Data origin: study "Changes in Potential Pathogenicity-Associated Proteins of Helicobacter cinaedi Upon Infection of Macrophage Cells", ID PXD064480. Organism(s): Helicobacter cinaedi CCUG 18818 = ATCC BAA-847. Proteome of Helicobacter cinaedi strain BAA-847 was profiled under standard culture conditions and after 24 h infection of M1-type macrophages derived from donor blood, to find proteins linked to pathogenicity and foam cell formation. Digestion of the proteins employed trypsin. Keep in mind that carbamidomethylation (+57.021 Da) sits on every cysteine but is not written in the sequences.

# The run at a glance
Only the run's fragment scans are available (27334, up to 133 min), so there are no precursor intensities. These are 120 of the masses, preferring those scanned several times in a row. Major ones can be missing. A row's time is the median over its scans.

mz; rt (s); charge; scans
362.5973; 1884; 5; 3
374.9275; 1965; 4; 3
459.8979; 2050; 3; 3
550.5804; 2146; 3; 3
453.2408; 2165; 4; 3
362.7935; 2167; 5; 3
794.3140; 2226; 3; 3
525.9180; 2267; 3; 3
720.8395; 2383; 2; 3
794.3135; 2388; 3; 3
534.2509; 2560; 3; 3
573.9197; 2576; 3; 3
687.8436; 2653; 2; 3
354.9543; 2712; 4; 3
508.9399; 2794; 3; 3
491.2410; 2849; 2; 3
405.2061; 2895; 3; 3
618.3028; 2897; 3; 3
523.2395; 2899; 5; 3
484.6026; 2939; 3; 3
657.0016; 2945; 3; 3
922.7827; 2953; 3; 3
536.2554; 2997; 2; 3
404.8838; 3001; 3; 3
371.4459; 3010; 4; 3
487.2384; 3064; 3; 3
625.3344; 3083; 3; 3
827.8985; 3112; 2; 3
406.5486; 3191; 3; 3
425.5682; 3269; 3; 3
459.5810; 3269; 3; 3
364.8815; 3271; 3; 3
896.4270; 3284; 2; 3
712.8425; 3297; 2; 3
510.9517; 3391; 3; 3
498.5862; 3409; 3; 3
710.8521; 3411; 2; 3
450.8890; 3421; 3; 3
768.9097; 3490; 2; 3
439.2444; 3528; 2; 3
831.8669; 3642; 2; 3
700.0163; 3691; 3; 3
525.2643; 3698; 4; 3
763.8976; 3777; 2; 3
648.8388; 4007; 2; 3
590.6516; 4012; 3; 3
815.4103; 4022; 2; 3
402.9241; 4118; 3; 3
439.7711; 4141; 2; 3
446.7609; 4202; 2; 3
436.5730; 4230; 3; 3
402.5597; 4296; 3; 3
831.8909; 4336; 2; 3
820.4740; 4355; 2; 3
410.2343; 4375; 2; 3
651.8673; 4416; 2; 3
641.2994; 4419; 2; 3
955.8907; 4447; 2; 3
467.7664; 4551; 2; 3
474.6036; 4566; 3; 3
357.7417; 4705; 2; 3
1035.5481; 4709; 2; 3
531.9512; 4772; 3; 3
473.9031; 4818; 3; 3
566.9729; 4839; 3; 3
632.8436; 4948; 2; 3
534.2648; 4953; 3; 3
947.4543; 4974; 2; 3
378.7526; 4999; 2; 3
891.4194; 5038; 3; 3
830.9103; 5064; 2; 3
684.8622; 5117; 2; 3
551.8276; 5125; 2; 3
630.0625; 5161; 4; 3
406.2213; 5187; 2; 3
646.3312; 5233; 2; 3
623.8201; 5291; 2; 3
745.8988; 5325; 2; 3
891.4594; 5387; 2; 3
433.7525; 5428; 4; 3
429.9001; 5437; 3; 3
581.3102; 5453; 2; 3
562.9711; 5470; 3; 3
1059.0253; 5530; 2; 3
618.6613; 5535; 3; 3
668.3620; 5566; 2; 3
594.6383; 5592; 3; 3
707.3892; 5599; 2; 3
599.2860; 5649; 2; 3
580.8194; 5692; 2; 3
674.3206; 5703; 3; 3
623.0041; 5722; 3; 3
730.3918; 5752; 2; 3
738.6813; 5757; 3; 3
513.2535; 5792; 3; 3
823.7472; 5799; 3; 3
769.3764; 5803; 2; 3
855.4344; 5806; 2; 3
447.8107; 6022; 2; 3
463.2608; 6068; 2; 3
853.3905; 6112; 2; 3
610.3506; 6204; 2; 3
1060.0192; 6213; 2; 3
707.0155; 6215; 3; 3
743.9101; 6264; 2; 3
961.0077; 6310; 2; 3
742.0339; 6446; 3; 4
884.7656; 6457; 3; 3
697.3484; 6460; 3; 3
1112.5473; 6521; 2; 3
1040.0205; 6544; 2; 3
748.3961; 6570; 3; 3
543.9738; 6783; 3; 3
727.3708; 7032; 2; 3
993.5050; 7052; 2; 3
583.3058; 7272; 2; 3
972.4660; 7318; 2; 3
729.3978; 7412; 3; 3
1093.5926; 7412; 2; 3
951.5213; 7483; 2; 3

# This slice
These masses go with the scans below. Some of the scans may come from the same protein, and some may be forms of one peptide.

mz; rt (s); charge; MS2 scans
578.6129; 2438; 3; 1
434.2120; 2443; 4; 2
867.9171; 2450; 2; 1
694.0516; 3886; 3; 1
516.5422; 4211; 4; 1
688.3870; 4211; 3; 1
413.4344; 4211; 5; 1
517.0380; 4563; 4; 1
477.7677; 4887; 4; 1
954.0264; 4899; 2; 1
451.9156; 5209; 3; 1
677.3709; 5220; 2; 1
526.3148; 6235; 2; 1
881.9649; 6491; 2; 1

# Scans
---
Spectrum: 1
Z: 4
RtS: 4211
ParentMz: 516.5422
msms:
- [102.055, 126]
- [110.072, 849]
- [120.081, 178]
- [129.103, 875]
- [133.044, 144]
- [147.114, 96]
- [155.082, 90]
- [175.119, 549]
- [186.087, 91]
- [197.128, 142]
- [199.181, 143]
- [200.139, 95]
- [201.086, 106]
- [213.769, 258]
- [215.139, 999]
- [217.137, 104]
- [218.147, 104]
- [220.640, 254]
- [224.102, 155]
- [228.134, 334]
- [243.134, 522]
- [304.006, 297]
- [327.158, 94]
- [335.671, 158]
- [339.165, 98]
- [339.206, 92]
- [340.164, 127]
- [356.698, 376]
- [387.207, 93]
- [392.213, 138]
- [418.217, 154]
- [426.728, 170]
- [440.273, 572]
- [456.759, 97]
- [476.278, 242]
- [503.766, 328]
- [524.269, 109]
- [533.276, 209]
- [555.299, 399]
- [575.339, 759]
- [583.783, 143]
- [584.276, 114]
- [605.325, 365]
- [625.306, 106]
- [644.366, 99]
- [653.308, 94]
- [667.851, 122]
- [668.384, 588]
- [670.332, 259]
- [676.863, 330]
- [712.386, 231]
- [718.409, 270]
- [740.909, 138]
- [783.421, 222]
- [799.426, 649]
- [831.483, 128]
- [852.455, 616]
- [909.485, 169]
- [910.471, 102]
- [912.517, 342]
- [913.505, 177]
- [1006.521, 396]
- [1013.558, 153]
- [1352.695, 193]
Assignment: IELNLKPNQTLMIDHKR
Confidence: very strong
Other contenders: none
Peak identities:
215.139 a2+
110.072 imm(H)
799.426 y6+
668.384 y5+
440.273 y3+
175.119 y1+
243.134 b2+
555.299 y4+
912.517 y7+
228.134 internal-LN
676.863 y11++
220.640 y3++
1013.558 y8+
740.909 y12++
340.164 internal-PNQ
102.055 imm(E)
667.851 y11-H2O++
456.759 y7++
200.139 internal-LN-CO

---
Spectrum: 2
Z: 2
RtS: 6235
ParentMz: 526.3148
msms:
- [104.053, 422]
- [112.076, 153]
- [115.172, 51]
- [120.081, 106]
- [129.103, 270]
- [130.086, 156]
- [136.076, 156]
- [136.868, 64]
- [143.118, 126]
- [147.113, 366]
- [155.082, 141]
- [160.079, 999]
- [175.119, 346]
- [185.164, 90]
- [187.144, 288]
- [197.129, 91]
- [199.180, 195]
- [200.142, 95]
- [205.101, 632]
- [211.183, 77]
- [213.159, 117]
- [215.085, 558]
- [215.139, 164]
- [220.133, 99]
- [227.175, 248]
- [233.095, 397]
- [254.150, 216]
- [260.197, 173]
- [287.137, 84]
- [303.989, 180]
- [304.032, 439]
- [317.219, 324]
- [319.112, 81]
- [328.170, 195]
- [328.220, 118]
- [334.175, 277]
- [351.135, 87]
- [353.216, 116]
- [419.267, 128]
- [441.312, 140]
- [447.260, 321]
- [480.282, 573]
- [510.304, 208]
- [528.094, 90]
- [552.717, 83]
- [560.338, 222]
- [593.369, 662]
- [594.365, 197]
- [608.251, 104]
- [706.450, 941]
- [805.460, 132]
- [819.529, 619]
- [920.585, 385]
Assignment: MTIILYGIK
Confidence: very strong
Other contenders: none
Peak identities:
706.450 y6+
593.369 y5+
205.101 a2+
819.529 y7+
480.282 y4+
215.085 b2-H2O+
104.053 imm(M)
233.095 b2+
920.585 y8+
147.113 y1+
317.219 y3+
447.260 internal-ILYG
187.144 internal-TI-CO
334.175 internal-LYG
129.103 y1-H2O+
227.175 internal-II
199.180 internal-II-CO
328.170 b3-H2O+
260.197 y2+
215.139 internal-TI
136.076 imm(Y)
130.086 y1-NH3+
197.129 internal-TI-H2O

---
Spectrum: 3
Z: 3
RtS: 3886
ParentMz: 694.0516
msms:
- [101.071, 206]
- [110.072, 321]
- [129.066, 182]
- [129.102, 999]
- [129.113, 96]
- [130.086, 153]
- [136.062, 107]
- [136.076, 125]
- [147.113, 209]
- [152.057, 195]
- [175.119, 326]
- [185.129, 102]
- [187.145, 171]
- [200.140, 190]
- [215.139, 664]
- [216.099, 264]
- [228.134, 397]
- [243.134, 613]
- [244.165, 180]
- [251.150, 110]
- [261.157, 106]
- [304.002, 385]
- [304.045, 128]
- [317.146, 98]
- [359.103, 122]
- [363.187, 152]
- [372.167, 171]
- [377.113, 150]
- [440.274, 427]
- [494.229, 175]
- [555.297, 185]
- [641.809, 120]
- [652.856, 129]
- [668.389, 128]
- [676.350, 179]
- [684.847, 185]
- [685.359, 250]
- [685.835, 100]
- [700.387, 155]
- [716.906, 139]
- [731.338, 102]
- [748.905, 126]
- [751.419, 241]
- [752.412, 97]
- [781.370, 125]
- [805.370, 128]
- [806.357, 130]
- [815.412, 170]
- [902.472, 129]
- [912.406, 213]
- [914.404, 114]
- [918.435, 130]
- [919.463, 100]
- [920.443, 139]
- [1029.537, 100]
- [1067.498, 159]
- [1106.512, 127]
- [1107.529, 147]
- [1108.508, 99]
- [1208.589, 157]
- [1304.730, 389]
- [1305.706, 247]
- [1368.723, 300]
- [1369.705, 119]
Assignment: IELNLKPNQTLM[+15.9949]IDHKR with an M+1 precursor
Confidence: very strong
Other contenders: none
Peak identities:
215.139 a2+
243.134 b2+
440.274 y3+
175.119 y1+
110.072 imm(H)
1368.723 y11+
751.419 y6-CH4SO+
101.071 imm(Q)
684.847 y11++
555.297 y4+
676.350 y11-NH3++
815.412 y6+
716.906 y12-CH4SO++
652.856 y11-CH4SO++
668.389 y5+
748.905 y12++
1029.537 y8+
129.113 imm(R)

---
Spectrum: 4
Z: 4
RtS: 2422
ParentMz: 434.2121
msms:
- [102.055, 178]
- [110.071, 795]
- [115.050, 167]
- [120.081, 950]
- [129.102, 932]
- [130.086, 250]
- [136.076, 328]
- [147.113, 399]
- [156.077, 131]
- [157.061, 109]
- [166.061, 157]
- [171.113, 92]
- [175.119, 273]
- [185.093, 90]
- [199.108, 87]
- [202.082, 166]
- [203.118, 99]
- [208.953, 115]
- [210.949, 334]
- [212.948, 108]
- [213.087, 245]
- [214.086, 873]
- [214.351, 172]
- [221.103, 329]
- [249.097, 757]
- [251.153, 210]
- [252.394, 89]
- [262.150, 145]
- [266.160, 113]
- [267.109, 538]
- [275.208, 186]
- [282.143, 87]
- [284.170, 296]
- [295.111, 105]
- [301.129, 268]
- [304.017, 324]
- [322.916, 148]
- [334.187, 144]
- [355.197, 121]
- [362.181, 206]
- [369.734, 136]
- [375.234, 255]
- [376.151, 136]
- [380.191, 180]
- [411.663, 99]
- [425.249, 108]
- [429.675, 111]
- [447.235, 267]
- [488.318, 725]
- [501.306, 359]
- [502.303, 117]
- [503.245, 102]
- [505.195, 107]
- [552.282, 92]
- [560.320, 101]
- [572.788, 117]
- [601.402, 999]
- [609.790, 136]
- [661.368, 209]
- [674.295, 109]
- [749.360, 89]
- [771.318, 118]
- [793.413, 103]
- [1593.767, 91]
Assignment: SNTSHFGGSPTTIYHK
Confidence: strong
Other contenders: none
Peak identities:
120.081 imm(F)
129.102 y1-H2O+
110.071 imm(H)
147.113 y1+
136.076 imm(Y)
284.170 y2+
447.235 y3+
130.086 y1-NH3+
661.368 y5+
202.082 b2+
266.160 y2-H2O+
429.675 b9-NH3++
674.295 b6+
560.320 y4+

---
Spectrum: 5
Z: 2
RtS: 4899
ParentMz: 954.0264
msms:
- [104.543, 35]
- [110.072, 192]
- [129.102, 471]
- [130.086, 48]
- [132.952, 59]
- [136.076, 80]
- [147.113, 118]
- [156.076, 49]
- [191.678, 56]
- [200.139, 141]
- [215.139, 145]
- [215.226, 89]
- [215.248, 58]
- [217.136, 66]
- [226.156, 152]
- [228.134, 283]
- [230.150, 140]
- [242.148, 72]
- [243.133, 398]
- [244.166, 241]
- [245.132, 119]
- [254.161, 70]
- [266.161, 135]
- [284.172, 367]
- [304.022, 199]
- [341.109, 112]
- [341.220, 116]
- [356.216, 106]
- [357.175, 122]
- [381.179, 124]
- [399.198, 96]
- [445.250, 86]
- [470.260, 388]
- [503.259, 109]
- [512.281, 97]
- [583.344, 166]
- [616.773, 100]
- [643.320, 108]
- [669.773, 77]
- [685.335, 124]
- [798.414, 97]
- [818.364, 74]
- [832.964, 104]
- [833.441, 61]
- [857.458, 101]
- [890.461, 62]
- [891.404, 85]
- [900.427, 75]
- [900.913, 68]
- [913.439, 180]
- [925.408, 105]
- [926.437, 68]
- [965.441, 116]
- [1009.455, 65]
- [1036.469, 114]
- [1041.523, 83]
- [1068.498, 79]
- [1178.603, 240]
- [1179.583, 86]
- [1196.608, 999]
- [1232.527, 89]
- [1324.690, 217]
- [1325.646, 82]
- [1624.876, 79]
Relative to scan 1, this peptide measures about 156.10 Da lighter. Shared peaks include that scan's b2+. Shifted by that mass: scan 1's y3+ to 284.172 (y2+ here), y4+ to 399.198 (y3+ here), y5+ to 512.281 (y4+ here), y6+ to 643.320 (y5+ here), y8+ to 857.458 (y7+ here).
Assignment: IELNLKPNQTLMIDHK
Confidence: very strong
Other contenders: none
Peak identities:
1196.608 y10+
129.102 y1-H2O+
243.133 b2+
470.260 b4+
284.172 y2+
228.134 internal-LN
1178.603 y10-H2O+
1324.690 y11+
110.072 imm(H)
583.344 b5+
226.156 internal-KP
215.139 a2+
200.139 internal-LN-CO
266.161 y2-H2O+
685.335 internal-PNQTLM
357.175 internal-ELN
245.132 internal-LM
147.113 y1+
341.220 internal-LNL
643.320 y5+
356.216 b3+
832.964 y14++
857.458 y7+
512.281 y4+
399.198 y3+
1179.583 y10-NH3+
217.136 internal-LM-CO
130.086 y1-NH3+

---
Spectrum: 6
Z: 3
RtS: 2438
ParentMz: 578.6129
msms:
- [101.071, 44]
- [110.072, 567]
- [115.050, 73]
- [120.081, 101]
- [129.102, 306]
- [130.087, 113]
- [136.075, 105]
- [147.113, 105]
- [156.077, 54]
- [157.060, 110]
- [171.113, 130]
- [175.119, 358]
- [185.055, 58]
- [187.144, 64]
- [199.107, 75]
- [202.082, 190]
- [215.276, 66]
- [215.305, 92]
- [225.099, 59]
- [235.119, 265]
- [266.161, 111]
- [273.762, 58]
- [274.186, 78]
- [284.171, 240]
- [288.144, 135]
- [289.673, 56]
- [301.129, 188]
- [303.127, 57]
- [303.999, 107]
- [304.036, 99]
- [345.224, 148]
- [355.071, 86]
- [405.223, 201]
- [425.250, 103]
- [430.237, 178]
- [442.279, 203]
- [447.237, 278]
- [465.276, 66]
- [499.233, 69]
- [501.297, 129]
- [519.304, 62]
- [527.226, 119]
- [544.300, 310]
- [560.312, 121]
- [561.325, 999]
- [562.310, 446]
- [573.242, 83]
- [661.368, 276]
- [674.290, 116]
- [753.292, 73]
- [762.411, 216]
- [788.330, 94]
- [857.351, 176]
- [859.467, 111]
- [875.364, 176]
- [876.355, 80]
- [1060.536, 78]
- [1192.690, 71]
The same neutral mass as scan 4, in a different charge state and at about the same time. Shared peaks include that scan's b2+, b6+, y1+, y2+, y3+, y4+ and y5+.
Assignment: SNTSHFGGSPTTIYHK
Confidence: very strong
Other contenders: none
Peak identities:
110.072 imm(H)
129.102 y1-H2O+
447.237 y3+
661.368 y5+
284.171 y2+
762.411 y6+
202.082 b2+
430.237 y7++
875.364 b9+
857.351 b9-H2O+
560.312 y4+
527.226 b5+
674.290 b6+
130.087 y1-NH3+
859.467 y7+
266.161 y2-H2O+
147.113 y1+
136.075 imm(Y)
120.081 imm(F)
788.330 b8+
1060.536 y10+
185.055 b2-NH3+
303.127 b3+

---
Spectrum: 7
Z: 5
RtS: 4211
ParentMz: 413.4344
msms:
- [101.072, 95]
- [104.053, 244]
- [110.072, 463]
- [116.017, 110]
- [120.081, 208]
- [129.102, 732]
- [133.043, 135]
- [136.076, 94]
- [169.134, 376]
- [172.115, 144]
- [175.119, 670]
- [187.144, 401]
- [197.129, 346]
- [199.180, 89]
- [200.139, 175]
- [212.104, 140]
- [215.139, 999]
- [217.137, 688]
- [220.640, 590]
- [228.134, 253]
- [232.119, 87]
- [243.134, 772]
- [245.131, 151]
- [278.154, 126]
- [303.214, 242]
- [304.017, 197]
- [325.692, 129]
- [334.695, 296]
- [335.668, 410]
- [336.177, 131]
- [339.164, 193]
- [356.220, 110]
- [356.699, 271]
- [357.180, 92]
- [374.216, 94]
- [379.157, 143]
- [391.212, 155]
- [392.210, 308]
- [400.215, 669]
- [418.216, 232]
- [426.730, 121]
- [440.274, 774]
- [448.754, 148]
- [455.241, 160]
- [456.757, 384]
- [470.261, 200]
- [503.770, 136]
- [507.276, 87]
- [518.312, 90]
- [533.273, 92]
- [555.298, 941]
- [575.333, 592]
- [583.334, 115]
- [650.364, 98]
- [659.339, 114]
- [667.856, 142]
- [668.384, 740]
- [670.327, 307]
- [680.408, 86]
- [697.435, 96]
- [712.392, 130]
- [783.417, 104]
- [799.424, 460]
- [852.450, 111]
The same neutral mass as scan 1, in a different charge state and at about the same time. Shared peaks include that scan's b2+, y1+, y3+, y3++, y4+, y5+, y6+ and y7++.
Assignment: IELNLKPNQTLMIDHKR
Confidence: very strong
Other contenders: none
Peak identities:
215.139 a2+
555.298 y4+
440.274 y3+
243.134 b2+
668.384 y5+
217.137 internal-LM-CO
175.119 y1+
400.215 y6++
220.640 y3++
110.072 imm(H)
799.424 y6+
456.757 y7++
334.695 y5++
228.134 internal-LN
104.053 imm(M)
303.214 y2+
470.261 b4+
200.139 internal-LN-CO
391.212 y6-H2O++
245.131 internal-LM
667.856 y11-H2O++
212.104 internal-PN
325.692 y5-H2O++
278.154 y4++
356.220 b3+
101.072 imm(Q)

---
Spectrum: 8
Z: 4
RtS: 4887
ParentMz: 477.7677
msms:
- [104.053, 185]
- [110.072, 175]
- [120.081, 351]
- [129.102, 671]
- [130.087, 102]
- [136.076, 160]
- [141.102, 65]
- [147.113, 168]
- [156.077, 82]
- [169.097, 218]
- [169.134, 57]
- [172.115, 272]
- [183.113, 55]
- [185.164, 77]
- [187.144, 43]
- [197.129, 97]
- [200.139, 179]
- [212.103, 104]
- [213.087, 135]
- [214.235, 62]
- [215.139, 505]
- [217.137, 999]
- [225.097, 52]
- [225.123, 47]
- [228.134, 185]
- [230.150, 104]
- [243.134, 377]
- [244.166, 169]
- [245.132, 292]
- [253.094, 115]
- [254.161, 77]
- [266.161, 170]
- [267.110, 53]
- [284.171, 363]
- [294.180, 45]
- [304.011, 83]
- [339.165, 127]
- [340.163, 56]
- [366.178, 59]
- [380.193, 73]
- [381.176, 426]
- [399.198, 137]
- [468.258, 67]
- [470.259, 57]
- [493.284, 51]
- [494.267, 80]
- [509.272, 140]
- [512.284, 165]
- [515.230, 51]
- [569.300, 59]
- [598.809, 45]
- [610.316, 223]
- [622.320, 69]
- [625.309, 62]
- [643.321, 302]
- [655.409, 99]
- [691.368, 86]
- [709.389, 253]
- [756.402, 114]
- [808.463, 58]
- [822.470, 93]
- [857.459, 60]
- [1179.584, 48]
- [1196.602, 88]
Assignment: IELNLKPNQTLMIDHK with an M+1 precursor
Confidence: very strong
Other contenders: none
Peak identities:
129.102 y1-H2O+
215.139 a2+
243.134 b2+
284.171 y2+
643.321 y5+
104.053 imm(M)
110.072 imm(H)
266.161 y2-H2O+
147.113 y1+
512.284 y4+
399.198 y3+
756.402 y6+
130.087 y1-NH3+
1196.602 y10+
494.267 y4-H2O+
468.258 internal-KPNQ
625.309 y5-H2O+
857.459 y7+
366.178 internal-IDH
470.259 b4+
340.163 internal-PNQ
1179.584 y10-NH3+
225.123 b2-H2O+
598.809 y10++

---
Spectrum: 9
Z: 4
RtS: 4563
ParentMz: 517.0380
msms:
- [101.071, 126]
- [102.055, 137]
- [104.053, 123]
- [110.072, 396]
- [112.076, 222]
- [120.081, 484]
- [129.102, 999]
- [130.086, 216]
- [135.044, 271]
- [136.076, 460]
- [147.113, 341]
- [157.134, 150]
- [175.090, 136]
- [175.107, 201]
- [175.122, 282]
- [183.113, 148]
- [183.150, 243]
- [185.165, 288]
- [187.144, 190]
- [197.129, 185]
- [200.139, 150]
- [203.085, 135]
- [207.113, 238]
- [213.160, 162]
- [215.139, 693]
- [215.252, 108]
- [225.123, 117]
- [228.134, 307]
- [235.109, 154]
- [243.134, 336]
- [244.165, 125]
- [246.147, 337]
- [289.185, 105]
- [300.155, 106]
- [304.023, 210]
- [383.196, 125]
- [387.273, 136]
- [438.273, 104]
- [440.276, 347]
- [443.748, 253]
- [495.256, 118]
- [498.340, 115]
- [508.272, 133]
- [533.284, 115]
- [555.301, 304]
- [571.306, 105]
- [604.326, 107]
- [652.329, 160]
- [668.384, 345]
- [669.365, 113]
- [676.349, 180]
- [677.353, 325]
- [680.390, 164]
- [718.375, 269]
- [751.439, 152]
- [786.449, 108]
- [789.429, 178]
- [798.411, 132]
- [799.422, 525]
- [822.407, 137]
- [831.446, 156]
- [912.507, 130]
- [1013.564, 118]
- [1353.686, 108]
Assignment: IELNLKPN[+0.9840]QTLMIDHKR with an M+1 precursor
Confidence: strong
Other contenders: none
Peak identities:
215.139 a2+
799.422 y6+
110.072 imm(H)
440.276 y3+
668.384 y5+
243.134 b2+
677.353 y11++
555.301 y4+
175.122 y1+
789.429 y13-NH3++
102.055 imm(E)
912.507 y7+
101.071 imm(Q)
104.053 imm(M)
1013.564 y8+
225.123 b2-H2O+
1353.686 y11+
571.306 y9++

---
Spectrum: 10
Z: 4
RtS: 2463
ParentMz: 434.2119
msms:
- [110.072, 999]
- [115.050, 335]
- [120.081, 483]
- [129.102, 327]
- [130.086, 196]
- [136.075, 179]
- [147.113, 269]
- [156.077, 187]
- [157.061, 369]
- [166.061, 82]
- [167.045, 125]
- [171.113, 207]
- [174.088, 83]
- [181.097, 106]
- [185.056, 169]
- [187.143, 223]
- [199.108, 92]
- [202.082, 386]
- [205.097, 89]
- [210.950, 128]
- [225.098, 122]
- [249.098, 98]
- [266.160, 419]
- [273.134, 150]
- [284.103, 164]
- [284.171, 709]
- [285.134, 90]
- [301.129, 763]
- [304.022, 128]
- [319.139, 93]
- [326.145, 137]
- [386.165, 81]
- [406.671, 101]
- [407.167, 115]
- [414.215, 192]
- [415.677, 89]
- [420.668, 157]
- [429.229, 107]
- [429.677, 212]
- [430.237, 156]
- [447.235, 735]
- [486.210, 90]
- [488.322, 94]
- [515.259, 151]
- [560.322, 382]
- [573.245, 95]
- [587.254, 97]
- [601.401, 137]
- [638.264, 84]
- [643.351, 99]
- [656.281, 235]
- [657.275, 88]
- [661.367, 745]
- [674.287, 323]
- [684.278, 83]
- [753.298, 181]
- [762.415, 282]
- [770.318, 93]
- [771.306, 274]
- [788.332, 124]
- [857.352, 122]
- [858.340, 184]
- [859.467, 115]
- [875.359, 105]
The same precursor as scan 4. The peaks in common include that scan's b2+, b6+, y1+, y2+, y3+, y4+ and y5+.
Assignment: SNTSHFGGSPTTIYHK
Confidence: very strong
Other contenders: none
Peak identities:
110.072 imm(H)
301.129 internal-YH
661.367 y5+
447.235 y3+
284.171 y2+
120.081 imm(F)
266.160 y2-H2O+
202.082 b2+
560.322 y4+
115.050 internal-GG
129.102 y1-H2O+
674.287 b6+
762.415 y6+
771.306 b8-NH3+
147.113 y1+
656.281 b6-H2O+
429.677 b9-NH3++
171.113 internal-PT-CO
130.086 y1-NH3+
414.215 internal-IYH
858.340 b9-NH3+
136.075 imm(Y)
185.056 b2-NH3+
430.237 y7++
515.259 internal-TIYH
273.134 internal-YH-CO
326.145 internal-TSH
788.332 b8+
225.098 internal-SH
857.352 b9-H2O+
859.467 y7+
181.097 internal-PT-H2O
875.359 b9+
643.351 y5-H2O+
770.318 b8-H2O+
199.108 internal-PT
285.134 internal-HF
205.097 internal-FG
174.088 a2+

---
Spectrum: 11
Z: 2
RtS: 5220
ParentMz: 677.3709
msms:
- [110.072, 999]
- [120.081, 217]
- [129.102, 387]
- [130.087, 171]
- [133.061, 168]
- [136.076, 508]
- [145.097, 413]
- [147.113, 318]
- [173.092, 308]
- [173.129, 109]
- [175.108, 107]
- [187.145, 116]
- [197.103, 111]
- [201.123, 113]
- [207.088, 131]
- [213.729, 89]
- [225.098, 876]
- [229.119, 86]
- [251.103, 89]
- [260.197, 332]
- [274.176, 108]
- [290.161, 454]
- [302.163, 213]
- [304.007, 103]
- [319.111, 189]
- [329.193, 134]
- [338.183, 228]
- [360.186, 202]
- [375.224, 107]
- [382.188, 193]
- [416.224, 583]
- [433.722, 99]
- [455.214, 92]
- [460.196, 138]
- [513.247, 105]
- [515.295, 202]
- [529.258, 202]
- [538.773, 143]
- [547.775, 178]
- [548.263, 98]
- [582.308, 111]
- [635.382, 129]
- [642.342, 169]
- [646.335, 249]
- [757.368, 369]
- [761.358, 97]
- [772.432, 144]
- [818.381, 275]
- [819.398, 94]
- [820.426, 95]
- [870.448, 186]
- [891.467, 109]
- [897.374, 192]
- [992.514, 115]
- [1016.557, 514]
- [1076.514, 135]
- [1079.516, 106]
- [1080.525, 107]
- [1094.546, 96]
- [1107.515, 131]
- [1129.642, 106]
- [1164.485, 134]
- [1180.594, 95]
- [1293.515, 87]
Assignment: HSIPFHFIDLK
Confidence: very strong
Other contenders: none
Peak identities:
110.072 imm(H)
225.098 b2+
1016.557 y8+
129.102 y1-H2O+
757.368 internal-PFHFID
260.197 y2+
147.113 y1+
338.183 b3+
120.081 imm(F)
360.186 b6++
529.258 internal-PFHF
382.188 internal-PFH
547.775 b9++
130.087 y1-NH3+
642.342 internal-PFHFI
772.432 y6+
538.773 b9-H2O++
207.088 b2-H2O+
635.382 y5+
201.123 internal-SI
582.308 b5+
197.103 a2+
173.129 internal-SI-CO
375.224 y3+
1129.642 y9+
513.247 internal-HFID
433.722 b7++
1094.546 b9+
229.119 internal-ID

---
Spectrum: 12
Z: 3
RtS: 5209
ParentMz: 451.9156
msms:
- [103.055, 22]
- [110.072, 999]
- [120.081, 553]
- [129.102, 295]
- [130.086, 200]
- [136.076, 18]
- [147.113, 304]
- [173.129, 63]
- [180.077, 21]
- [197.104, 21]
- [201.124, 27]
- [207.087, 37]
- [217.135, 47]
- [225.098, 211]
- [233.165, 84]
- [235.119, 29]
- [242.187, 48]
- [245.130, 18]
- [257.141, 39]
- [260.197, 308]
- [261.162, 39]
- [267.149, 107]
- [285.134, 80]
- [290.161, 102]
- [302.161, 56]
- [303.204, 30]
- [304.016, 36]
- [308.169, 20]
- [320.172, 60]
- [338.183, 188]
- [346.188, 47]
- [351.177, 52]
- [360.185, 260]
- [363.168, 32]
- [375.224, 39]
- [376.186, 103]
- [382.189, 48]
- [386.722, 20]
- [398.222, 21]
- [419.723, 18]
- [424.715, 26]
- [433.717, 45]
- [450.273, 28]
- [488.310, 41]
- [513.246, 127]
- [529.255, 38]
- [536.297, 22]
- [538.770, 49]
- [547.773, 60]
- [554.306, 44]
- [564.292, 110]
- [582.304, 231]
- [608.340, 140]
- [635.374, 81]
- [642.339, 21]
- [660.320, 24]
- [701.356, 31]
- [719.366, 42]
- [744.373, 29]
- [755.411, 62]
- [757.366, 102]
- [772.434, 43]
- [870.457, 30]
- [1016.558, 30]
Same neutral mass as scan 11, at another charge and at about the same time. Shared peaks include scan 11's b7++, b9++, y1+, y2+, y3+, y5+, y6+ and y8+.
Assignment: HSIPFHFIDLK
Confidence: very strong
Other contenders: none
Peak identities:
110.072 imm(H)
120.081 imm(F)
260.197 y2+
147.113 y1+
129.102 y1-H2O+
360.185 b6++
582.304 b5+
225.098 b2+
130.086 y1-NH3+
338.183 b3+
513.246 internal-HFID
564.292 b5-H2O+
376.186 internal-FID
757.366 internal-PFHFID
233.165 internal-FI-CO
635.374 y5+
285.134 internal-FH
173.129 internal-SI-CO
755.411 y6-NH3+
320.172 b3-H2O+
547.773 b9++
351.177 b6-H2O++
538.770 b9-H2O++
382.189 internal-PFH
242.187 y2-H2O+
217.135 internal-PF-CO
433.717 b7++
554.306 a5+
772.434 y6+
719.366 b6+
488.310 y4+
375.224 y3+
261.162 internal-FI
257.141 internal-FH-CO
529.255 internal-PFHF
207.087 b2-H2O+
701.356 b6-H2O+
1016.558 y8+
201.124 internal-SI
424.715 b7-H2O++
642.339 internal-PFHFI
197.104 a2+
386.722 y6++
245.130 internal-PF

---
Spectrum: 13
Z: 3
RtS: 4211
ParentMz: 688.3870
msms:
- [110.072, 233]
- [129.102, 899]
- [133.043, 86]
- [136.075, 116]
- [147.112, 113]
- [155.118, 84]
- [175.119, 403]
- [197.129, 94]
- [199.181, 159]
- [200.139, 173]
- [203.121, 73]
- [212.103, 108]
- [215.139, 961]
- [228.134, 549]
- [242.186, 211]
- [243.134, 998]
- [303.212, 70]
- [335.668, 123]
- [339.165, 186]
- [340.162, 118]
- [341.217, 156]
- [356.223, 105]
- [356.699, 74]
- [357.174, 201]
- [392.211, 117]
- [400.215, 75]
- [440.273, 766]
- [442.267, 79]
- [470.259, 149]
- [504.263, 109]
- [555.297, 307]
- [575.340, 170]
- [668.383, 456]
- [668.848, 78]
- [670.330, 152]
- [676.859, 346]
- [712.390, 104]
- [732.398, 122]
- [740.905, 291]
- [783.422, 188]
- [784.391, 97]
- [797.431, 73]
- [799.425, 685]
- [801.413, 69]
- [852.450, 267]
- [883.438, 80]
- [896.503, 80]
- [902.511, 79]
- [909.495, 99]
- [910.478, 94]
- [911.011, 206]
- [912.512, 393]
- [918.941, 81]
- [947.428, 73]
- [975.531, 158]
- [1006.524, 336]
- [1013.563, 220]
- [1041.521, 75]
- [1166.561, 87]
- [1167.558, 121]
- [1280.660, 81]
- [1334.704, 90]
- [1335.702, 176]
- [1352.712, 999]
Same neutral mass as scan 1, at another charge and at about the same time. The peaks in common include scan 1's y3+, y4+, y5+, y6+, y7+, y8+, y11++ and y12++.
Assignment: IELNLKPNQTLMIDHKR
Confidence: very strong
Other contenders: none
Peak identities:
1352.712 y11+
243.134 b2+
215.139 a2+
440.273 y3+
799.425 y6+
228.134 internal-LN
668.383 y5+
175.119 y1+
912.512 y7+
676.859 y11++
555.297 y4+
740.905 y12++
110.072 imm(H)
1013.563 y8+
242.186 internal-LK
911.011 y15++
357.174 internal-ELN
339.165 internal-ELN-H2O
200.139 internal-LN-CO
975.531 y16++
341.217 internal-LNL
470.259 b4+
732.398 y12-NH3++
340.162 internal-PNQ
212.103 internal-PN
1334.704 y11-H2O+
442.267 a4+
400.215 y6++
303.212 y2+

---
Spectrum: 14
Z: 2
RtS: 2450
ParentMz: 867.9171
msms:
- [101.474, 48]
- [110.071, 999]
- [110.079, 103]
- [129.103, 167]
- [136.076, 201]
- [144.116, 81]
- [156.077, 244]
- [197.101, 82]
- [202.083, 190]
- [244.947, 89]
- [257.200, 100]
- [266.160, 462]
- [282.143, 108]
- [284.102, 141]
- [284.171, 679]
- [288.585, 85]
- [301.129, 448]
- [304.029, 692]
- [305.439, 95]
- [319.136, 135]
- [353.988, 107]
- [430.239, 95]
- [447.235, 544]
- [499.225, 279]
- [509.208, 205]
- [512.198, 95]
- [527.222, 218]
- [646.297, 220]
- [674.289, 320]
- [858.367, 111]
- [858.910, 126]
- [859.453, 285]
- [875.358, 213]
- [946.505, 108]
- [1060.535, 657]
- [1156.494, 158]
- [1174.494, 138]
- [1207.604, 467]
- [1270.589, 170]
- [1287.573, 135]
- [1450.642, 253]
Assignment: SNTSHFGGSPTTIYHK with an M+1 precursor
Confidence: very strong
Other contenders: none
Peak identities:
110.071 imm(H)
284.171 y2+
1060.535 y10+
447.235 y3+
1207.604 y11+
266.160 y2-H2O+
301.129 internal-YH
674.289 b6+
859.453 y7+
499.225 a5+
1450.642 b14+
527.222 b5+
875.358 b9+
509.208 b5-H2O+
136.076 imm(Y)
202.083 b2+
1270.589 b13-NH3+
129.103 y1-H2O+
1156.494 b12-H2O+
1174.494 b12+
1287.573 b13+
858.910 prec-NH3++
946.505 y8+

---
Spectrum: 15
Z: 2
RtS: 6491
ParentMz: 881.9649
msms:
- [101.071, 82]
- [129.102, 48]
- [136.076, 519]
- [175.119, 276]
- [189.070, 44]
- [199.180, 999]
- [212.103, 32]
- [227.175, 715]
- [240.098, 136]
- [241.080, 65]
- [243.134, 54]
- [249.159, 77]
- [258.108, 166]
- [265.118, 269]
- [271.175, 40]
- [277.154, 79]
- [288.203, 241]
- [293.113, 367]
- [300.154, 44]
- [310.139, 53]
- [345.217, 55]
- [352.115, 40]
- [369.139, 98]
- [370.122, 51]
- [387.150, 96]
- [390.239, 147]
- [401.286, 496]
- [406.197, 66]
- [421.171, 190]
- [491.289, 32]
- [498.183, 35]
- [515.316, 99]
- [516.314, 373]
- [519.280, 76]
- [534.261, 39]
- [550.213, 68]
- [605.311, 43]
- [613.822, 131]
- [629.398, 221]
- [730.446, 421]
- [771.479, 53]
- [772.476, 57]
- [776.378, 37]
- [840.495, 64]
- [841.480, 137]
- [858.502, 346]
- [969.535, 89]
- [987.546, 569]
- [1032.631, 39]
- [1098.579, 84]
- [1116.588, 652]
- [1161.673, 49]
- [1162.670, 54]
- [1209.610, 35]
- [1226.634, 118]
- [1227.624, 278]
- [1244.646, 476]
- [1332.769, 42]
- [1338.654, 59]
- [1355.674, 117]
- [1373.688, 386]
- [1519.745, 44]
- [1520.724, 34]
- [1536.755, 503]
Assignment: IIYEQEEQTLDILR
Confidence: very strong
Other contenders: none
Peak identities:
199.180 a2+
227.175 b2+
1116.588 y9+
987.546 y8+
136.076 imm(Y)
1536.755 y12+
401.286 y3+
1244.646 y10+
730.446 y6+
1373.688 y11+
516.314 y4+
293.113 internal-YE
858.502 y7+
1227.624 y10-NH3+
175.119 y1+
265.118 internal-YE-CO
288.203 y2+
629.398 y5+
421.171 internal-YEQ
258.108 internal-EQ
390.239 b3+
841.480 y7-NH3+
240.098 internal-EQ-H2O
613.822 y10-H2O++
1226.634 y10-H2O+
1355.674 y11-H2O+
369.139 internal-EQE-H2O
387.150 internal-EQE
969.535 y8-H2O+
1098.579 y9-H2O+
101.071 imm(Q)
277.154 internal-IY
249.159 internal-IY-CO
519.280 b4+
550.213 internal-YEQE
406.197 internal-IYE
840.495 y7-H2O+
271.175 y2-NH3+
776.378 b6+
491.289 a4+

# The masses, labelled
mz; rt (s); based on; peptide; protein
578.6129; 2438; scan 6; SNTSHFGGSPTTIYHK; Uncharacterized protein (A0ABN0BB63)
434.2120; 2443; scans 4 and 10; SNTSHFGGSPTTIYHK; Uncharacterized protein (A0ABN0BB63)
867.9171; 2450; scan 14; SNTSHFGGSPTTIYHK with an M+1 precursor; Uncharacterized protein (A0ABN0BB63)
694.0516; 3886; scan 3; IELNLKPNQTLM[+15.9949]IDHKR with an M+1 precursor; Uncharacterized protein (A0ABN0BB63)
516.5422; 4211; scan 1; IELNLKPNQTLMIDHKR; Uncharacterized protein (A0ABN0BB63)
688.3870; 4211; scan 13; IELNLKPNQTLMIDHKR; Uncharacterized protein (A0ABN0BB63)
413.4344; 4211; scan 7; IELNLKPNQTLMIDHKR; Uncharacterized protein (A0ABN0BB63)
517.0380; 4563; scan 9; IELNLKPN[+0.9840]QTLMIDHKR with an M+1 precursor; Uncharacterized protein (A0ABN0BB63)
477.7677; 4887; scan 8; IELNLKPNQTLMIDHK with an M+1 precursor; Uncharacterized protein (A0ABN0BB63)
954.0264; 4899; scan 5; IELNLKPNQTLMIDHK; Uncharacterized protein (A0ABN0BB63)
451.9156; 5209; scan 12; HSIPFHFIDLK; ArsC family arsenate reductase (A0AAI8MMA2)
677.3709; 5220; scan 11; HSIPFHFIDLK; ArsC family arsenate reductase (A0AAI8MMA2)
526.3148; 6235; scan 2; MTIILYGIK; ArsC family arsenate reductase (A0AAI8MMA2)
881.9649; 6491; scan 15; IIYEQEEQTLDILR; Uncharacterized protein (A0ABN0BB63)

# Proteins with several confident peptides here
- Scans 1, 3, 4, 5, 6, 7, 8, 9, 10, 13, 14 and 15: 4 peptides of Uncharacterized protein (HCCG_01210, A0ABN0BB63). These scans cover residues 38-54, 96-111 and 147-160 of its 160 residues.
- Scans 2, 11 and 12: 2 peptides of ArsC family arsenate reductase (HCBAA847_0975, A0AAI8MMA2). These scans cover residues 1-9 and 24-34 of its 127 residues.